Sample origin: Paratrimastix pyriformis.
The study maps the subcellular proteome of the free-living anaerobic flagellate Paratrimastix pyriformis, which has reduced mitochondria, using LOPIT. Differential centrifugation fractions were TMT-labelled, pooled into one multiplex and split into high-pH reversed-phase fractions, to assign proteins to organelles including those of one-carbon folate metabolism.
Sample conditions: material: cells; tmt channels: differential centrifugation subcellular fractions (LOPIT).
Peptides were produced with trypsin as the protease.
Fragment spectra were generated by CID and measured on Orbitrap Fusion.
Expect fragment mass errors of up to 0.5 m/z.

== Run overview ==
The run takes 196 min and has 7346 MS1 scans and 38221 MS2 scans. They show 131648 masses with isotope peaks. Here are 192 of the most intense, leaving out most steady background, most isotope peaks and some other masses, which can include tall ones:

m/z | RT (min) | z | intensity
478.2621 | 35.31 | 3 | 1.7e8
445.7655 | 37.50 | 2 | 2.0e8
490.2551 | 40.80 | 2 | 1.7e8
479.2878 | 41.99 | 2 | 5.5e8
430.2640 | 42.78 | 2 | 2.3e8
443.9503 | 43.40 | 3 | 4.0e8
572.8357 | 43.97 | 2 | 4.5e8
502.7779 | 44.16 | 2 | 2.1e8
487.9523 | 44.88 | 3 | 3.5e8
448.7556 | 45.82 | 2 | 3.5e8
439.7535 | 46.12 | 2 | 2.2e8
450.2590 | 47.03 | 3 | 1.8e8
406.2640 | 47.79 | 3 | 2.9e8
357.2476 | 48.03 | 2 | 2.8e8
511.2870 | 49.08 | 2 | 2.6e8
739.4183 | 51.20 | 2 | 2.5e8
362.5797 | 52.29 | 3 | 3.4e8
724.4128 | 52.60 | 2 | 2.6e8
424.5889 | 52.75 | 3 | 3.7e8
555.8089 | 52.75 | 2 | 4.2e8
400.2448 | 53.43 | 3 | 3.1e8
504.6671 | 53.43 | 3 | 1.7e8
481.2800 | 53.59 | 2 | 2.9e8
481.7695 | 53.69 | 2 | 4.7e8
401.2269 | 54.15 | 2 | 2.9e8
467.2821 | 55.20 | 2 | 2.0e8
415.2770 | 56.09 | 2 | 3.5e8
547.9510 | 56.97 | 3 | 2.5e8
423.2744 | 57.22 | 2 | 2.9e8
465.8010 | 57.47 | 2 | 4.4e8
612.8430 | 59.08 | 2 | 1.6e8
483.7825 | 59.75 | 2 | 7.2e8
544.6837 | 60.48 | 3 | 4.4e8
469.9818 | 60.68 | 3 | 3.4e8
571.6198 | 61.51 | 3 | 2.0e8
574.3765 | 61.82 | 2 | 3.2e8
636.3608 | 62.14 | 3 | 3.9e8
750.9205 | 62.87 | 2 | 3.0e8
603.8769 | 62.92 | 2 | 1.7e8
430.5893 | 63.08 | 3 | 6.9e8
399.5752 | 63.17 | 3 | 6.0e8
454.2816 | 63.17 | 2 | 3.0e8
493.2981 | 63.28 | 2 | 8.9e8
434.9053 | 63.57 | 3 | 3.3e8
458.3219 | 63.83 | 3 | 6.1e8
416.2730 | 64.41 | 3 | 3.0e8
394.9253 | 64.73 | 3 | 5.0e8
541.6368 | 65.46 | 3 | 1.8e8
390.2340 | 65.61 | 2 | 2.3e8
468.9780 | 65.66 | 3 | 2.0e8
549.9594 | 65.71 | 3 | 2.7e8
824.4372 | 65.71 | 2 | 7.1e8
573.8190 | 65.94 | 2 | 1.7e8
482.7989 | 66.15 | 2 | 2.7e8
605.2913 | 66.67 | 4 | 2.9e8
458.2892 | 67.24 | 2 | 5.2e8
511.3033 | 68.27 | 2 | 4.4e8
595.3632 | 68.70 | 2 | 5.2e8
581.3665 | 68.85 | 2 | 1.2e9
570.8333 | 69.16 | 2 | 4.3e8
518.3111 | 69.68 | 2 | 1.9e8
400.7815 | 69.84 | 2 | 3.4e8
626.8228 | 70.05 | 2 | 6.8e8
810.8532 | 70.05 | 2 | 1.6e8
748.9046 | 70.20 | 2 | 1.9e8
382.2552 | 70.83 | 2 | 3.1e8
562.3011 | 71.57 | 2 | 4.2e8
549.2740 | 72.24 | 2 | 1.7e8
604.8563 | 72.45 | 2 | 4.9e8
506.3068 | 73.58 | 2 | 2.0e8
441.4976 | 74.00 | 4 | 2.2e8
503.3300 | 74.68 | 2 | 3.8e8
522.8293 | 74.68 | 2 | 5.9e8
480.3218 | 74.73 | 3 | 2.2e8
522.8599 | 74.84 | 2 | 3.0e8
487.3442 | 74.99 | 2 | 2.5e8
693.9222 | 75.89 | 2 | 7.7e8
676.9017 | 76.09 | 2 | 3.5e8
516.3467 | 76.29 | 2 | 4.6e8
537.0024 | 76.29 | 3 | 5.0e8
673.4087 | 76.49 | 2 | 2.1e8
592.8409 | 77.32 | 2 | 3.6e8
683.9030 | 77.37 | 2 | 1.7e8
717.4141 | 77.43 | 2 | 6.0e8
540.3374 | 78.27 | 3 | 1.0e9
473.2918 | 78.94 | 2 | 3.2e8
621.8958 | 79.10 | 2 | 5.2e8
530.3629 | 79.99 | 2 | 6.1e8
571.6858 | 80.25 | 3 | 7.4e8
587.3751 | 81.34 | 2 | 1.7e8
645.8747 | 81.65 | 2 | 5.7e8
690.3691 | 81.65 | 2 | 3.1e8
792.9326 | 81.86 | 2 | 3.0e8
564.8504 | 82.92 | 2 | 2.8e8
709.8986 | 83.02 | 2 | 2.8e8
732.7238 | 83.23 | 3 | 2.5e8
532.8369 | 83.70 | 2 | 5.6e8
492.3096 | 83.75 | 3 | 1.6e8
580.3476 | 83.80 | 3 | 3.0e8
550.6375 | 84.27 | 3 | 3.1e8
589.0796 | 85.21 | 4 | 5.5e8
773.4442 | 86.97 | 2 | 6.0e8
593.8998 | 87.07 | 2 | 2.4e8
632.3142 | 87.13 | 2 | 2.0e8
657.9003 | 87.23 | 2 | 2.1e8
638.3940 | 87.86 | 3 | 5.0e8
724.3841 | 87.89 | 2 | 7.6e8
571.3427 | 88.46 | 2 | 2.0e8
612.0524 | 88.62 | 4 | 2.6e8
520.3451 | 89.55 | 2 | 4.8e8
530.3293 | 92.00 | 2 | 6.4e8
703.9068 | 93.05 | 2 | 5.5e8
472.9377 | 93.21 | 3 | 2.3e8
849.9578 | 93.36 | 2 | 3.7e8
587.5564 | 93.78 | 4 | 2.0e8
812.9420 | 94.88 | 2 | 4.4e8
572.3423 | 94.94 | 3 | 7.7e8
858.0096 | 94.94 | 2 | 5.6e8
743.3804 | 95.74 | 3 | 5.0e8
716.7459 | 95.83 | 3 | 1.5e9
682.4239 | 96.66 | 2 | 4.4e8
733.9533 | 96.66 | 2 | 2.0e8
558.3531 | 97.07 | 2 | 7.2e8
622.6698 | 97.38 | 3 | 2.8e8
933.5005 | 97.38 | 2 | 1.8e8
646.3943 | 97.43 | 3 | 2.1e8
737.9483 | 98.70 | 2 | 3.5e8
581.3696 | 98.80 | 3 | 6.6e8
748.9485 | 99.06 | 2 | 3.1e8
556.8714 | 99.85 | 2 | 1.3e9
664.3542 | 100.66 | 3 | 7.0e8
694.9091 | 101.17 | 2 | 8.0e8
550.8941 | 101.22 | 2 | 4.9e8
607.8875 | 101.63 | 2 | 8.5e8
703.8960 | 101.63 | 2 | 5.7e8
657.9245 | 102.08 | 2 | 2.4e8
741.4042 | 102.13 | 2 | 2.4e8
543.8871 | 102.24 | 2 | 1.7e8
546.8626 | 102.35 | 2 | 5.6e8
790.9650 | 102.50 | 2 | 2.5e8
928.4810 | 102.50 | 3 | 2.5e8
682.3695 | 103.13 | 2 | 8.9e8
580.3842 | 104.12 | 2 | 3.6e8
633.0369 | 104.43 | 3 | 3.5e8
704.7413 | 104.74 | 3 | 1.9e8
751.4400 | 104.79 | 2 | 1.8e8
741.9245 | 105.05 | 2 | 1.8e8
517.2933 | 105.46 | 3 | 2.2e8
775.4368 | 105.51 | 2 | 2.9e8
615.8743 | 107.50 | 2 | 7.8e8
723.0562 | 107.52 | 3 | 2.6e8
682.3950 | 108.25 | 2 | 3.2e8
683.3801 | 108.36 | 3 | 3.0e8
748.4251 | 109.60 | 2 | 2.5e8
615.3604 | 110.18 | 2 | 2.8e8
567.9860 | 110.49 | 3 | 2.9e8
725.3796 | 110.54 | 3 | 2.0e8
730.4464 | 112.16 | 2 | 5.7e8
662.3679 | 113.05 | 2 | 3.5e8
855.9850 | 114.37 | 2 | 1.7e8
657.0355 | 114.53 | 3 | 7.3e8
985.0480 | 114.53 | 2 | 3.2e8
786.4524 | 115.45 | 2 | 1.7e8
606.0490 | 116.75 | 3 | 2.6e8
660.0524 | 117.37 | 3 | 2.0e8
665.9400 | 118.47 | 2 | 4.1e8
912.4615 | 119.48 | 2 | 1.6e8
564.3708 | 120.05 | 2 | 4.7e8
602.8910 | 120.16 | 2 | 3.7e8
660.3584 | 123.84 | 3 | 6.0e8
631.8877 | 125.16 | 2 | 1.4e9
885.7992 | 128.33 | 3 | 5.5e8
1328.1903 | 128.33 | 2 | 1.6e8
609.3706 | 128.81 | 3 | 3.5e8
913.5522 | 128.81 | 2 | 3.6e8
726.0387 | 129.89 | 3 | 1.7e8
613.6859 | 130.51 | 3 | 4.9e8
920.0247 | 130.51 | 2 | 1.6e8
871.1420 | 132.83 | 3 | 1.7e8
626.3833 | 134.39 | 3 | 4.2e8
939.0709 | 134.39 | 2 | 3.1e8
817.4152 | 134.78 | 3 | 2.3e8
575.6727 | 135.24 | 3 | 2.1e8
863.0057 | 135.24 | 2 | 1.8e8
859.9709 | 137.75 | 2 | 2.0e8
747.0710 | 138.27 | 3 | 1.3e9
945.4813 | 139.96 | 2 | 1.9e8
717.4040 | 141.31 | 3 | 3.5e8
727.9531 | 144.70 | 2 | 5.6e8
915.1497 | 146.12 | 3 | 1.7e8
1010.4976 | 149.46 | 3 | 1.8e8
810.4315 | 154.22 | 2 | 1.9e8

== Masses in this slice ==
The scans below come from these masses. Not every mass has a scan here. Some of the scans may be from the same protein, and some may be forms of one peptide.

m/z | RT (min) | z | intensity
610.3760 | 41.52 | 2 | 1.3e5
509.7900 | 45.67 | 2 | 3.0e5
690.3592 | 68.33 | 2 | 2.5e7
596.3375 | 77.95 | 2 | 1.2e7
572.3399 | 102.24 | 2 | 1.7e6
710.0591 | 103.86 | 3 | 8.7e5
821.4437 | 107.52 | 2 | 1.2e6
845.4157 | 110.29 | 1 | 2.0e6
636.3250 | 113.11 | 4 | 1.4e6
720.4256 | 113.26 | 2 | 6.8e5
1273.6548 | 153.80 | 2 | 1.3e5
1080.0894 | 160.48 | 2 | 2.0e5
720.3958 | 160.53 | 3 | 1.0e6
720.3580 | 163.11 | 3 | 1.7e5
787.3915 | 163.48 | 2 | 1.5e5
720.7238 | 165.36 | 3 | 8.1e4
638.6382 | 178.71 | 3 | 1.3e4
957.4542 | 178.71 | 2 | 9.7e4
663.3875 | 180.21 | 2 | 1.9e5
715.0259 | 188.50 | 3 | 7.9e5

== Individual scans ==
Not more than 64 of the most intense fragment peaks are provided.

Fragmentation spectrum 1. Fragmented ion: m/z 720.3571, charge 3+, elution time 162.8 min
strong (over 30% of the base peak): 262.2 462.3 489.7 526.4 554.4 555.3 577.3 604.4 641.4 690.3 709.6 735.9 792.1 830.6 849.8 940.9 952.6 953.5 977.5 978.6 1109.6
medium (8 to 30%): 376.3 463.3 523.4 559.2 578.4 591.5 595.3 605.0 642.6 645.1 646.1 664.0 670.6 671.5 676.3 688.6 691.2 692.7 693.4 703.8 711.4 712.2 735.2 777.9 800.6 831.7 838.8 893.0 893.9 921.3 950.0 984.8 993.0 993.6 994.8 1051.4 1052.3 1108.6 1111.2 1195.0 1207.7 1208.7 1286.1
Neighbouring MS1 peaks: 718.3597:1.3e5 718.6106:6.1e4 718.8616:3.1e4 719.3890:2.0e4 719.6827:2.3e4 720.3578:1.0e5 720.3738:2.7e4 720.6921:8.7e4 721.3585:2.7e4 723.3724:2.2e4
Possible peptides:
1) [TMT6plex]-IADSVDFMVDM[Oxidation]IDSLSR (confidence 99%)
From: Maspardin (PAPYR_4260, A0ABQ8UPT6)
Fragment matches:
b9(2+): 604.4
y5: 577.3
y8: 952.6
b8(2+): 555.3
y4: 462.3
b12(2+): 792.1
y2: 262.2
b7: 977.5
y8 13C: 953.5
y6: 690.3
b6: 830.6
y9(2+): 526.4
b13(2+): 849.8
b8: 1108.6
b6 13C: 831.7
y5 13C: 578.4
b16(2+): 993.0
y9: 1051.4
y4 13C: 463.3
y6 13C: 691.2
b9: 1207.7
b14(2+): 893.0
b9-H2O(2+): 595.3
y9 13C: 1052.3

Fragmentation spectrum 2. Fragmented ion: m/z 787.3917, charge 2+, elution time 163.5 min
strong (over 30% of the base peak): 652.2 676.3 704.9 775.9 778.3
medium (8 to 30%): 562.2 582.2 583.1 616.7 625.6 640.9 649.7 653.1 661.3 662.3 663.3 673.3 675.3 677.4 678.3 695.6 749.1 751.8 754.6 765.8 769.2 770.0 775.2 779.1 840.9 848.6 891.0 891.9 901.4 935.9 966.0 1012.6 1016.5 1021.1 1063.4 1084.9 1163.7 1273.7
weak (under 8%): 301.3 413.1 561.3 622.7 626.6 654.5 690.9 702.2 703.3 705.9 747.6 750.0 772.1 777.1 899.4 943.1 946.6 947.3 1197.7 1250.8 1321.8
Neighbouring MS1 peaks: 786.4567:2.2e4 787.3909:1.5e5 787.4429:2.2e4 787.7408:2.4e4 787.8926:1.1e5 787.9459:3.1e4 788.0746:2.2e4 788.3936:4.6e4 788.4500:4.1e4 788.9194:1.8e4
Possible peptides:
1) [TMT6plex]-APLDQFDFSASF (confidence 90%)
From: Maspardin (PAPYR_4260, A0ABQ8UPT6)
Fragment matches:
prec-H2O(2+): 778.3
b8: 1163.7
b5: 754.6
y6: 673.3
b7: 1016.5
y9: 1063.4
y11: 1273.7
b6: 901.4
b10: 1321.8
b9: 1250.8
b1: 301.3

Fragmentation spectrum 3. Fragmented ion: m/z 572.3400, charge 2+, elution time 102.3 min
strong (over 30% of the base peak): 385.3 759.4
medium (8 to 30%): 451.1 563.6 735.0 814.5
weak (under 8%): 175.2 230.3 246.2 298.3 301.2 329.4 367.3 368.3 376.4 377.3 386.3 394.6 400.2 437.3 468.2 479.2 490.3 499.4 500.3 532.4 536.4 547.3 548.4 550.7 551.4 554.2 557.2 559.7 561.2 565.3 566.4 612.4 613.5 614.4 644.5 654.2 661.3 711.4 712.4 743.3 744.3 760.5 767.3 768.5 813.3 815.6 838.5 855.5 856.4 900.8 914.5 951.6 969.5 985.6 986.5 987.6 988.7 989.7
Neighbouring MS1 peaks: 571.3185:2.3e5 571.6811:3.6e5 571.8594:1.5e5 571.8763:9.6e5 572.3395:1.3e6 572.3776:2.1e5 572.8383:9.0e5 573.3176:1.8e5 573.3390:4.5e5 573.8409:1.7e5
Possible peptides:
1) [TMT6plex]-FLGPDPLR (confidence 99%)
From: F-box domain-containing protein (PAPYR_7012, A0ABQ8UJS4)
Fragment matches:
b5: 759.4
y3: 385.3
prec-H2O(2+): 563.6
b5 13C: 760.5
y1: 175.2
b2: 490.3
y3-NH3: 368.3
y3 13C: 386.3
b7: 969.5
b6: 856.4
b1: 377.3
b3: 547.3
y3-H2O: 367.3
b4: 644.5

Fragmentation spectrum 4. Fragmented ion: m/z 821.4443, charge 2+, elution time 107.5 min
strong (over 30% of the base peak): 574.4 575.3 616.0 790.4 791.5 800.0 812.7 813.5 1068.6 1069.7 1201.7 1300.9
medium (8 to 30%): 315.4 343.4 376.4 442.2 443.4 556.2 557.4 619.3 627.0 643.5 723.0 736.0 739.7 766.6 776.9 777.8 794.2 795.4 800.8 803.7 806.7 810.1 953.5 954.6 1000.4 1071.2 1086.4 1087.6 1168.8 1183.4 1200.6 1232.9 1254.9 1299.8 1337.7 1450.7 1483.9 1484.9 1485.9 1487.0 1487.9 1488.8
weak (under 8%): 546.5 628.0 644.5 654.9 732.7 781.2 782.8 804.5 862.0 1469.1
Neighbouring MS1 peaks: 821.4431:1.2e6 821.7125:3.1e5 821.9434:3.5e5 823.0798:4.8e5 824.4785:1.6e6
Possible peptides:
1) [TMT6plex]-LVNSFYDNATLR (confidence 99%)
From: Maspardin (PAPYR_4260, A0ABQ8UPT6)
Fragment matches:
y5: 574.4
b7: 1068.6
prec-H2O(2+): 812.7
b5: 790.4
b1: 343.4
y10: 1200.6
b2 or y4-H2O: 442.2
b4: 643.5
y5-NH3: 557.4
y9: 1086.4
y11: 1299.8
a1: 315.4
b11-NH3: 1450.7
b3 or y5-H2O: 556.2
b6: 953.5
b10-NH3: 1337.7
b4 13C: 644.5

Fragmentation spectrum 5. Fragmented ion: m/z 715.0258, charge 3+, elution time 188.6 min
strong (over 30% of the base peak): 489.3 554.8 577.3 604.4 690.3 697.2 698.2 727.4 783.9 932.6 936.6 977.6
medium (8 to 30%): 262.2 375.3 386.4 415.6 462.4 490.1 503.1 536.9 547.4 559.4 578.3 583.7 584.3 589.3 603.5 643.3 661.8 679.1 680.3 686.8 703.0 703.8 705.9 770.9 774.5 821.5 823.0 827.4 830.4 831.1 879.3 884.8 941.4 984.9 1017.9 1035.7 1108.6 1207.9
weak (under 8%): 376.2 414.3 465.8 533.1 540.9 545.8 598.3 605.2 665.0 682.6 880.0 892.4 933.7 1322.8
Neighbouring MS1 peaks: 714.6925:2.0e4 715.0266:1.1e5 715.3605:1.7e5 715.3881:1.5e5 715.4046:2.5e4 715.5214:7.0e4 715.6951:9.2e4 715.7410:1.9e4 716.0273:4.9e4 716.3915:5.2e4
Against scan 1, this peptide measures about 15.99 Da lighter. Recurring here: that scan's b7, b8, b8(2+), b9(2+), y2, y4, y5 and y6. Shifted by that mass, divided by the ion's charge: scan 1's b12(2+) to 783.9, y8 to 936.6, y9 to 1035.7.
Possible peptides:
1) [TMT6plex]-IADSVDFMVDMIDSLSR (confidence 99%)
From: Maspardin (PAPYR_4260, A0ABQ8UPT6)
Fragment matches:
b15-H2O(2+): 932.6
b12(2+): 783.9
b9(2+): 604.4
y5: 577.3
b8(2+): 554.8
b11(2+): 727.4
y6: 690.3
y8: 936.6
b7: 977.6
b7(2+): 489.3
y4: 462.4
y7: 821.5
y2: 262.2
b10(2+): 661.8
y9: 1035.7
y3: 375.3
b6: 830.4
y5-H2O: 559.4
y10(2+): 583.7
a2: 386.4
y12-H2O(2+): 705.9
b8: 1108.6
y5 13C: 578.3
b8-H2O(2+): 545.8
b10: 1322.8
b2: 414.3
b4-H2O: 598.3

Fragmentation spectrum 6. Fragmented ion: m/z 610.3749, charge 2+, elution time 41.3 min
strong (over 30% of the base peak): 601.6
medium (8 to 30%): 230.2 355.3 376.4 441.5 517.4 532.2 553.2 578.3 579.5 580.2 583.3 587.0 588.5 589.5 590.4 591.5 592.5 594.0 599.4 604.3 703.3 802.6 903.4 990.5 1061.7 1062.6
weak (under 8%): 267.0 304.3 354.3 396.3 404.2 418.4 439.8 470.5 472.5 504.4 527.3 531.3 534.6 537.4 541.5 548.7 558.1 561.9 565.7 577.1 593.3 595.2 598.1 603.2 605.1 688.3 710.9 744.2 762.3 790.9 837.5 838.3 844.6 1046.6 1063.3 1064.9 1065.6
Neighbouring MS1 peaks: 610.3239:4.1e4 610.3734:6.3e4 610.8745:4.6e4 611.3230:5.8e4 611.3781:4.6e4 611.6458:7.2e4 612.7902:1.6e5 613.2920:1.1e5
Possible peptides:
1) [TMT6plex]-STVAQQK[TMT6plex] (confidence 75%)
2) anything else (confidence 25%)
From: Maspardin (PAPYR_4260, A0ABQ8UPT6), if the peptide is right
Fragment matches:
prec-H2O(2+): 601.6
b4: 588.5
y6: 903.4
y4: 703.3
y1: 376.4
y5: 802.6
b4 13C: 589.5
b3: 517.4
y2: 504.4
b6: 844.6
b2: 418.4

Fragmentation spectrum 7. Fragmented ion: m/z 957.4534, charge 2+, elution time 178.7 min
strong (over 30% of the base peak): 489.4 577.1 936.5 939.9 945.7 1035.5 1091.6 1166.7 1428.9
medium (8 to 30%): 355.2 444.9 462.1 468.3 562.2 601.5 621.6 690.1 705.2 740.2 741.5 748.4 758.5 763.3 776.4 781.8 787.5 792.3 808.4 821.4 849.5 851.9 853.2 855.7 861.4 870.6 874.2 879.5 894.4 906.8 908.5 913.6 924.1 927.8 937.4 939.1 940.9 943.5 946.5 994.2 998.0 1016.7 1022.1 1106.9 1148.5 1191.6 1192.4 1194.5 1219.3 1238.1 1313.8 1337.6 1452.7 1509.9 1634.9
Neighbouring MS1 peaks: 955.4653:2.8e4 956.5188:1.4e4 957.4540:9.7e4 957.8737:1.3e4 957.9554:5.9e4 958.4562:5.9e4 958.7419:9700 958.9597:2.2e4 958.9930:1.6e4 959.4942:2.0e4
Relative to scan 5, this peptide measures about 229.16 Da lighter. Recurring here: scan 5's y4, y5, y7, y8 and y9. Shifted by that mass: that scan's b6 to 601.5, b7 to 748.4, b8 to 879.5.
Possible peptides:
1) IADSVDFMVDMIDSLSR (confidence 99%)
From: Maspardin (PAPYR_4260, A0ABQ8UPT6)
Fragment matches:
y12: 1428.9
y8: 936.5
y9: 1035.5
y10: 1166.7
y5: 577.1
y11: 1313.8
b5-H2O: 468.3
b15-H2O: 1634.9
b6: 601.5
y7: 821.4
b12: 1337.6
y4: 462.1
b8: 879.5
b7: 748.4
b13: 1452.7
y8 13C: 937.4
b8-H2O: 861.4

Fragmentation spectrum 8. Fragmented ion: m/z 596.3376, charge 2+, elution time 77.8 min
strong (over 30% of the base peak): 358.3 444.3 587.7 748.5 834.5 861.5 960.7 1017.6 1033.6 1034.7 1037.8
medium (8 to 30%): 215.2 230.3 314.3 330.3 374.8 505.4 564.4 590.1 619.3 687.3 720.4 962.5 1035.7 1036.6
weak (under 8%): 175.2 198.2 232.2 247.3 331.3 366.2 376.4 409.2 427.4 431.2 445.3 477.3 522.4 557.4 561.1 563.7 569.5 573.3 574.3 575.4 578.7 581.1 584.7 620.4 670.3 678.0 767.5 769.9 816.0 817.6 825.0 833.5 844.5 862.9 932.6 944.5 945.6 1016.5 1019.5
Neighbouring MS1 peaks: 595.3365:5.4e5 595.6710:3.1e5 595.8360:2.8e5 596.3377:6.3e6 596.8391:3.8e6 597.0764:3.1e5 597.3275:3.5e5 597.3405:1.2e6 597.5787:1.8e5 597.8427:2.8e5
Possible peptides:
1) [TMT6plex]-QFNELVGR (confidence 99%)
From: Maspardin (PAPYR_4260, A0ABQ8UPT6)
Fragment matches:
b4: 748.5
prec-H2O(2+): 587.7
b5: 861.5
y7: 834.5
y4: 444.3
b6: 960.7
b1: 358.3
b7: 1017.6
b2: 505.4
y6: 687.3
a1: 330.3
b3: 619.3
a4: 720.4
y3-NH3: 314.3
y2-NH3: 215.2
y5: 573.3
y3: 331.3
y1: 175.2
y2: 232.2
y6-NH3: 670.3
a2: 477.3
b5-NH3: 844.5
a6: 932.6
y4-NH3: 427.4
a5: 833.5
y4 13C: 445.3
b3 13C: 620.4

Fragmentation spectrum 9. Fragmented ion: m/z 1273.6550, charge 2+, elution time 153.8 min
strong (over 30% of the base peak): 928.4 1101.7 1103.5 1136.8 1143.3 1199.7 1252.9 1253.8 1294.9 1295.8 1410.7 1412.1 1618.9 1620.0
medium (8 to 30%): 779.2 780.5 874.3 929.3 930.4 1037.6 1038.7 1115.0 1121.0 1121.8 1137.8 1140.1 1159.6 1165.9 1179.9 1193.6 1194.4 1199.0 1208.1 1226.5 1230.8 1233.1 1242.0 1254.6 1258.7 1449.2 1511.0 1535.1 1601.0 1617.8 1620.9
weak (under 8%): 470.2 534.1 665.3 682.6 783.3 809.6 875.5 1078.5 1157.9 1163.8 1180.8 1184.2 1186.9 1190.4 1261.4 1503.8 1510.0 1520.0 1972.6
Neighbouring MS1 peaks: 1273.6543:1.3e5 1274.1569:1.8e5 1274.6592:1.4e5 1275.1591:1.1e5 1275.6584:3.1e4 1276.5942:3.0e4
Possible peptides:
1) [TMT6plex]-LNC[Carbamidomethyl]GEAYVGTPQVPEENITIL (confidence 90%)
From: Maspardin (PAPYR_4260, A0ABQ8UPT6)
Fragment matches:
b10: 1294.9
b8: 1136.8
b10 13C: 1295.8
y11: 1252.9
b13: 1618.9
y11 13C: 1253.8
b13 13C: 1620.0
y13: 1410.7
y8: 928.4
b8 13C: 1137.8
b7: 1037.6
b13-H2O: 1601.0
y8 13C: 929.3
b9: 1193.6
b6: 874.3
b9 13C: 1194.4
y14: 1510.0
b6 13C: 875.5
b12: 1520.0

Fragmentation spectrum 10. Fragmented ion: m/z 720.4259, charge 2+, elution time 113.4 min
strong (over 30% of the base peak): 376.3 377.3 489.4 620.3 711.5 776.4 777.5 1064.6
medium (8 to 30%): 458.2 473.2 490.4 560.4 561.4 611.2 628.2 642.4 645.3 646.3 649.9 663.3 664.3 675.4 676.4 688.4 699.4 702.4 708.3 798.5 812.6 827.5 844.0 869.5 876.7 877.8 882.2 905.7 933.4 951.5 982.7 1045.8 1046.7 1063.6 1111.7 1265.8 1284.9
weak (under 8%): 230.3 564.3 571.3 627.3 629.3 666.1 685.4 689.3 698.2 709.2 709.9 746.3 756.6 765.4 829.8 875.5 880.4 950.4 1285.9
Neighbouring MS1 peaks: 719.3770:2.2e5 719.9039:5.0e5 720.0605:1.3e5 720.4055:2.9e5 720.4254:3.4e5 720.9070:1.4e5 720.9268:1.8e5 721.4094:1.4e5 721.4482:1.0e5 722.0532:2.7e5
Possible peptides:
1) [TMT6plex]-VELAGLPNLER (confidence 99%)
From: F-box domain-containing protein (PAPYR_7012, A0ABQ8UJS4)
Fragment matches:
prec-H2O(2+): 711.5
b6: 812.6
b5: 699.4
y5: 628.2
y7: 798.5
y10: 1111.7
y9: 982.7
y8: 869.5
b2: 458.2
b4: 642.4
b10: 1265.8
b3: 571.3
y5 13C: 629.3

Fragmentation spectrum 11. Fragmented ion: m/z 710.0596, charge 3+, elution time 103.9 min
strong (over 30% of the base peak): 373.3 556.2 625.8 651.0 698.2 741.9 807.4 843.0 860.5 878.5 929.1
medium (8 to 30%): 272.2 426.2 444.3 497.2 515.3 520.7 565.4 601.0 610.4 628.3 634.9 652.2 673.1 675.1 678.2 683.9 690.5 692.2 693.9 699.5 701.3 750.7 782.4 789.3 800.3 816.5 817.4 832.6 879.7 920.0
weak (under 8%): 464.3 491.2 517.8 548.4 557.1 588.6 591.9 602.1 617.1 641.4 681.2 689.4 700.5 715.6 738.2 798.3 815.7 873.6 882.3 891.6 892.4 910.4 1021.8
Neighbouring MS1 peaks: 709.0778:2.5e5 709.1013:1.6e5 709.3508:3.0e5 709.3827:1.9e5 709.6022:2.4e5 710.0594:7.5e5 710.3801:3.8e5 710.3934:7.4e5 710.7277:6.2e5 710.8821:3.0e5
Possible peptides:
1) [TMT6plex]-YAPEVAPTAAQTALAATPR (confidence 99%)
From: F-box domain-containing protein (PAPYR_7012, A0ABQ8UJS4)
Fragment matches:
b16(2+): 878.5
b15(2+): 843.0
b17(2+): 929.1
y3: 373.3
b13-H2O(2+): 741.9
b6: 860.5
b14(2+): 807.4
y2: 272.2
b10(2+): 601.0
y5: 515.3
y4: 444.3
y4-H2O: 426.2
b4: 690.5
y6: 628.3
y7: 699.5
y13(2+): 634.9
b9(2+): 565.4
a6: 832.6
y6-H2O: 610.4
b17-H2O(2+): 920.0
b12(2+): 715.6
b2: 464.3
y7 13C: 700.5
b10-H2O(2+): 591.9

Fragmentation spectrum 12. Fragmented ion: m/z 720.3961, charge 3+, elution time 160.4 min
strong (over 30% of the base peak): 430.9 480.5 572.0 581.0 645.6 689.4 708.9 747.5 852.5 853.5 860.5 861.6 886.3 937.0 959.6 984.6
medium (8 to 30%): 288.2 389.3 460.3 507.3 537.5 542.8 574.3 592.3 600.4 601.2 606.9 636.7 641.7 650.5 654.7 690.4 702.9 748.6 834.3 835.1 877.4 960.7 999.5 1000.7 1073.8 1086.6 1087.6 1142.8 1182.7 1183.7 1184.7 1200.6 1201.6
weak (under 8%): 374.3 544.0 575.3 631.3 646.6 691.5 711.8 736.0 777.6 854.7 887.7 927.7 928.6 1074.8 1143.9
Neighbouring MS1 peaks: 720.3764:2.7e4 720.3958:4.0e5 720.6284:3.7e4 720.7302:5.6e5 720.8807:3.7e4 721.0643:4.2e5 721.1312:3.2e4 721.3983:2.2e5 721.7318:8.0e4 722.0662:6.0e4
Against scan 4, the neutral mass is about 517.29 Da heavier. Shared peaks include that scan's y5, y9 and y10. Moved by the same mass: scan 4's b1 to 860.5 (b6 here).
Possible peptides:
1) [TMT6plex]-LGSLFLVNSFYDNATLR (confidence 99%)
From: Maspardin (PAPYR_4260, A0ABQ8UPT6)
Fragment matches:
b10-H2O(2+): 645.6
b9(2+): 581.0
y7: 852.5
b7(2+): 480.5
b14(2+): 886.3
b6: 860.5
b9-H2O(2+): 572.0
b5: 747.5
y7 13C: 853.5
y6: 689.4
b6 13C: 861.6
b6(2+): 430.9
b7: 959.6
b15(2+): 937.0
b7 13C: 960.7
y3: 389.3
y8: 999.5
b4: 600.4
y5: 574.3
b5 13C: 748.6
y9: 1086.6
y2: 288.2
y6 13C: 690.4
y10: 1200.6
y4: 460.3
b8(2+): 537.5
b8: 1073.8
y11(2+): 650.5
b10(2+): 654.7
y10 13C: 1201.6
y7-H2O: 834.3
b15-H2O(2+): 927.7
y5 13C: 575.3
b5(2+): 374.3
b8 13C: 1074.8
b11(2+): 736.0

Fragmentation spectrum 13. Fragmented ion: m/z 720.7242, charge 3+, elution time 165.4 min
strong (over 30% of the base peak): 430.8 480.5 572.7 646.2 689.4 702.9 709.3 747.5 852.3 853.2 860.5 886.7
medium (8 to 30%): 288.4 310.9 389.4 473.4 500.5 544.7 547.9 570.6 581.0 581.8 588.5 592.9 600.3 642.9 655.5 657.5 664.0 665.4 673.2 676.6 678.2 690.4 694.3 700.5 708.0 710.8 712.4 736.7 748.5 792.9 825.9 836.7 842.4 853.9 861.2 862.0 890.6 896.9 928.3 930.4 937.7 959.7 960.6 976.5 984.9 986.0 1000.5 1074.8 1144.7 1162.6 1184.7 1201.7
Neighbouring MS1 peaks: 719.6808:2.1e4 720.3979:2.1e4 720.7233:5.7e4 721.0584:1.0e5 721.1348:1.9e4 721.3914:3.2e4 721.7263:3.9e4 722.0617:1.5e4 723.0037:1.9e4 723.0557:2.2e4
Compared with scan 12, this peptide measures about 0.98 Da heavier. Shared peaks include scan 12's b6, b7, b7(2+), b14(2+), y2, y3, y6 and y7.
Possible peptides:
1) [TMT6plex]-LGSLFLVN[Deamidated]SFYDNATLR (confidence 60%)
2) [TMT6plex]-LGSLFLVNSFYDN[Deamidated]ATLR (confidence 30%)
The peaks do not settle the modification site.
From: Maspardin (PAPYR_4260, A0ABQ8UPT6)
Fragment matches, assuming the first:
b10-H2O(2+): 646.2
y6: 689.4
b7(2+): 480.5
b14(2+): 886.7
y7: 852.3
b9-H2O(2+): 572.7
b6: 860.5
b5: 747.5
y6 13C: 690.4
y10: 1201.7
b7: 959.7
y3: 389.4
b5 13C: 748.5
b11(2+): 736.7
y2: 288.4
y8(2+): 500.5
b8: 1074.8
b7 13C: 960.6

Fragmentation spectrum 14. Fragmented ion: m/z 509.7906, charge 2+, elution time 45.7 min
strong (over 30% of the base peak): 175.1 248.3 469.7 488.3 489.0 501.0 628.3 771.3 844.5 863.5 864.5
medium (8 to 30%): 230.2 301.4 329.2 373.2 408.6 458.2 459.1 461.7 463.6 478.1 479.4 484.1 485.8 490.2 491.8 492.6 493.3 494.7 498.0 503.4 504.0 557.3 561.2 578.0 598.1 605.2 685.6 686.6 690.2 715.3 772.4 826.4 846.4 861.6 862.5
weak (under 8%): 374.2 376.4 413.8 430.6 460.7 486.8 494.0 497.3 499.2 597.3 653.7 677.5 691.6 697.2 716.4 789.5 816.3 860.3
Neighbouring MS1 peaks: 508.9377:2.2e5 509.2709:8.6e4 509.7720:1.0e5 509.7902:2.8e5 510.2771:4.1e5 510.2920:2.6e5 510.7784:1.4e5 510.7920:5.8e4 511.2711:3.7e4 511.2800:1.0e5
Possible peptides:
1) [TMT6plex]-VEVASER (confidence 99%)
From: F-box domain-containing protein (PAPYR_7012, A0ABQ8UJS4)
Fragment matches:
b6: 844.5
y1: 175.1
b4: 628.3
prec-H2O(2+): 501.0
y6: 690.2
b2: 458.2
y5: 561.2
b5: 715.3
b3: 557.3
b1: 329.2
b6-H2O: 826.4
y3-H2O: 373.2
b2 13C: 459.1
b5-H2O: 697.2
a6: 816.3
b5 13C: 716.4

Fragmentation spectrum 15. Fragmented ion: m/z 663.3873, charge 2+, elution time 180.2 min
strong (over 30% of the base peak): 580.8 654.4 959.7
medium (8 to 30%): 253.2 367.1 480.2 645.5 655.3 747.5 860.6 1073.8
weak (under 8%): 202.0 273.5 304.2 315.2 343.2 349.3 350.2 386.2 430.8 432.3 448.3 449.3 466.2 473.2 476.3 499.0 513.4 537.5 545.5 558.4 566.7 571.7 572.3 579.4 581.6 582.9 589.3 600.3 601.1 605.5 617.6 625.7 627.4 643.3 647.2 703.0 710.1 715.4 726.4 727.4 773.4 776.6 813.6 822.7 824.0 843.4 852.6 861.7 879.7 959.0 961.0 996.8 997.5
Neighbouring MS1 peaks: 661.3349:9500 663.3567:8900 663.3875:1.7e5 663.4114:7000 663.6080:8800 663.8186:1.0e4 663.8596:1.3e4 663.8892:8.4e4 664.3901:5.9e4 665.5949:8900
Against scan 12, the neutral mass is about 833.41 Da lighter. Shared peaks include scan 12's b5, b6, b7 and b8. Shifted by that mass: that scan's y9 to 253.2 (y2 here), y10 to 367.1 (y3 here).
Possible peptides:
1) [TMT6plex]-LGSLFLVNSF (confidence 99%)
From: Maspardin (PAPYR_4260, A0ABQ8UPT6)
Fragment matches:
prec-H2O(2+): 654.4
b7: 959.7
y3: 367.1
b6: 860.6
b5: 747.5
b8: 1073.8
y2: 253.2
y5: 579.4
y4: 466.2
y3-H2O: 349.3
y4-NH3: 449.3
y6: 726.4
b6 13C: 861.7
b1: 343.2
a4: 572.3
y6 13C: 727.4

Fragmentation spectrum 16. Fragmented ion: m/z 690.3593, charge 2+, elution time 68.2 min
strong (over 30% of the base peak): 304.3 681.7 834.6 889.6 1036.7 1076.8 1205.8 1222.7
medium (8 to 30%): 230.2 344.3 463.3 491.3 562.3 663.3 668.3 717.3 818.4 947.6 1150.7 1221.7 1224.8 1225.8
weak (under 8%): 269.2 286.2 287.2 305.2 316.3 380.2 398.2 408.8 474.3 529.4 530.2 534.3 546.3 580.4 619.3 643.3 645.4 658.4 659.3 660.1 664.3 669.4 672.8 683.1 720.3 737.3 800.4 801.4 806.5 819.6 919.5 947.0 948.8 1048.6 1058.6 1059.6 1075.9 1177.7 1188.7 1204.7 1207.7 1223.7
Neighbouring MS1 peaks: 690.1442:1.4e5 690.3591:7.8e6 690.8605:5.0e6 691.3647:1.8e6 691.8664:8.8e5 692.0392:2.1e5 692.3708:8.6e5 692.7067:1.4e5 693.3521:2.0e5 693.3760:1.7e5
Possible peptides:
1) [TMT6plex]-NFATGNLEER (confidence 99%)
From: Maspardin (PAPYR_4260, A0ABQ8UPT6)
Fragment matches:
b8: 1076.8
prec-H2O(2+): 681.7
y2: 304.3
b9: 1205.8
y8: 889.6
b6: 834.6
y9: 1036.7
b3: 562.3
b2: 491.3
b1: 344.3
b7: 947.6
y7: 818.4
b4: 663.3
a2: 463.3
y6: 717.3
b2-NH3: 474.3
b5: 720.3
y2-NH3: 287.2
b8-NH3: 1059.6
a1: 316.3
b9-NH3: 1188.7
a9: 1177.7
y4: 546.3
b4 13C: 664.3
b4-H2O: 645.4
b8-H2O: 1058.6
y2-H2O: 286.2
y7-H2O: 800.4
b7 13C: 948.8
y4-NH3: 529.4

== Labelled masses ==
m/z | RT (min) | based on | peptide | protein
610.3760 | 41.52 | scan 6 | [TMT6plex]-STVAQQK[TMT6plex] (uncertain) | Maspardin (A0ABQ8UPT6), if the peptide is right
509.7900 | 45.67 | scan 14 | [TMT6plex]-VEVASER | F-box domain-containing protein (A0ABQ8UJS4)
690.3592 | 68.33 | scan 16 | [TMT6plex]-NFATGNLEER | Maspardin (A0ABQ8UPT6)
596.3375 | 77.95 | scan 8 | [TMT6plex]-QFNELVGR | Maspardin (A0ABQ8UPT6)
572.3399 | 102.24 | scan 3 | [TMT6plex]-FLGPDPLR | F-box domain-containing protein (A0ABQ8UJS4)
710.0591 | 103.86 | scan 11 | [TMT6plex]-YAPEVAPTAAQTALAATPR | F-box domain-containing protein (A0ABQ8UJS4)
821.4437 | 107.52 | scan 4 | [TMT6plex]-LVNSFYDNATLR | Maspardin (A0ABQ8UPT6)
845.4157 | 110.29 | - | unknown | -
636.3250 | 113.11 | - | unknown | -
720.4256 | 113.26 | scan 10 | [TMT6plex]-VELAGLPNLER | F-box domain-containing protein (A0ABQ8UJS4)
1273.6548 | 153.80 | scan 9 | [TMT6plex]-LNC[Carbamidomethyl]GEAYVGTPQVPEENITIL | Maspardin (A0ABQ8UPT6)
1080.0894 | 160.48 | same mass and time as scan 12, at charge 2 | [TMT6plex]-LGSLFLVNSFYDNATLR | Maspardin (A0ABQ8UPT6)
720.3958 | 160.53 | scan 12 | [TMT6plex]-LGSLFLVNSFYDNATLR | Maspardin (A0ABQ8UPT6)
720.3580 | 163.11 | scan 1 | [TMT6plex]-IADSVDFMVDM[Oxidation]IDSLSR | Maspardin (A0ABQ8UPT6)
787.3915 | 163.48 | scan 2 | [TMT6plex]-APLDQFDFSASF | Maspardin (A0ABQ8UPT6)
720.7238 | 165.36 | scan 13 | [TMT6plex]-LGSLFLVN[Deamidated]SFYDNATLR (site uncertain) | Maspardin (A0ABQ8UPT6)
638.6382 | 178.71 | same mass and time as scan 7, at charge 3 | IADSVDFMVDMIDSLSR | Maspardin (A0ABQ8UPT6)
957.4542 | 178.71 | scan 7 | IADSVDFMVDMIDSLSR | Maspardin (A0ABQ8UPT6)
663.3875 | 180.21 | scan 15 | [TMT6plex]-LGSLFLVNSF | Maspardin (A0ABQ8UPT6)
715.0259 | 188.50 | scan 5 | [TMT6plex]-IADSVDFMVDMIDSLSR | Maspardin (A0ABQ8UPT6)

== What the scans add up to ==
- Scans 1, 2, 4, 5, 7, 8, 9, 12, 13, 15 and 16: 8 peptides of Maspardin (PAPYR_4260, A0ABQ8UPT6). These scans cover residues 70-77, 134-162, 171-197 and 206-226 of its 386 residues. Scan 6 may belong here too.
- Scans 3, 10, 11 and 14: 4 peptides of F-box domain-containing protein (PAPYR_7012, A0ABQ8UJS4). These scans cover residues 1119-1126, 1597-1607, 1731-1749 and 1832-1838 of its 2027 residues.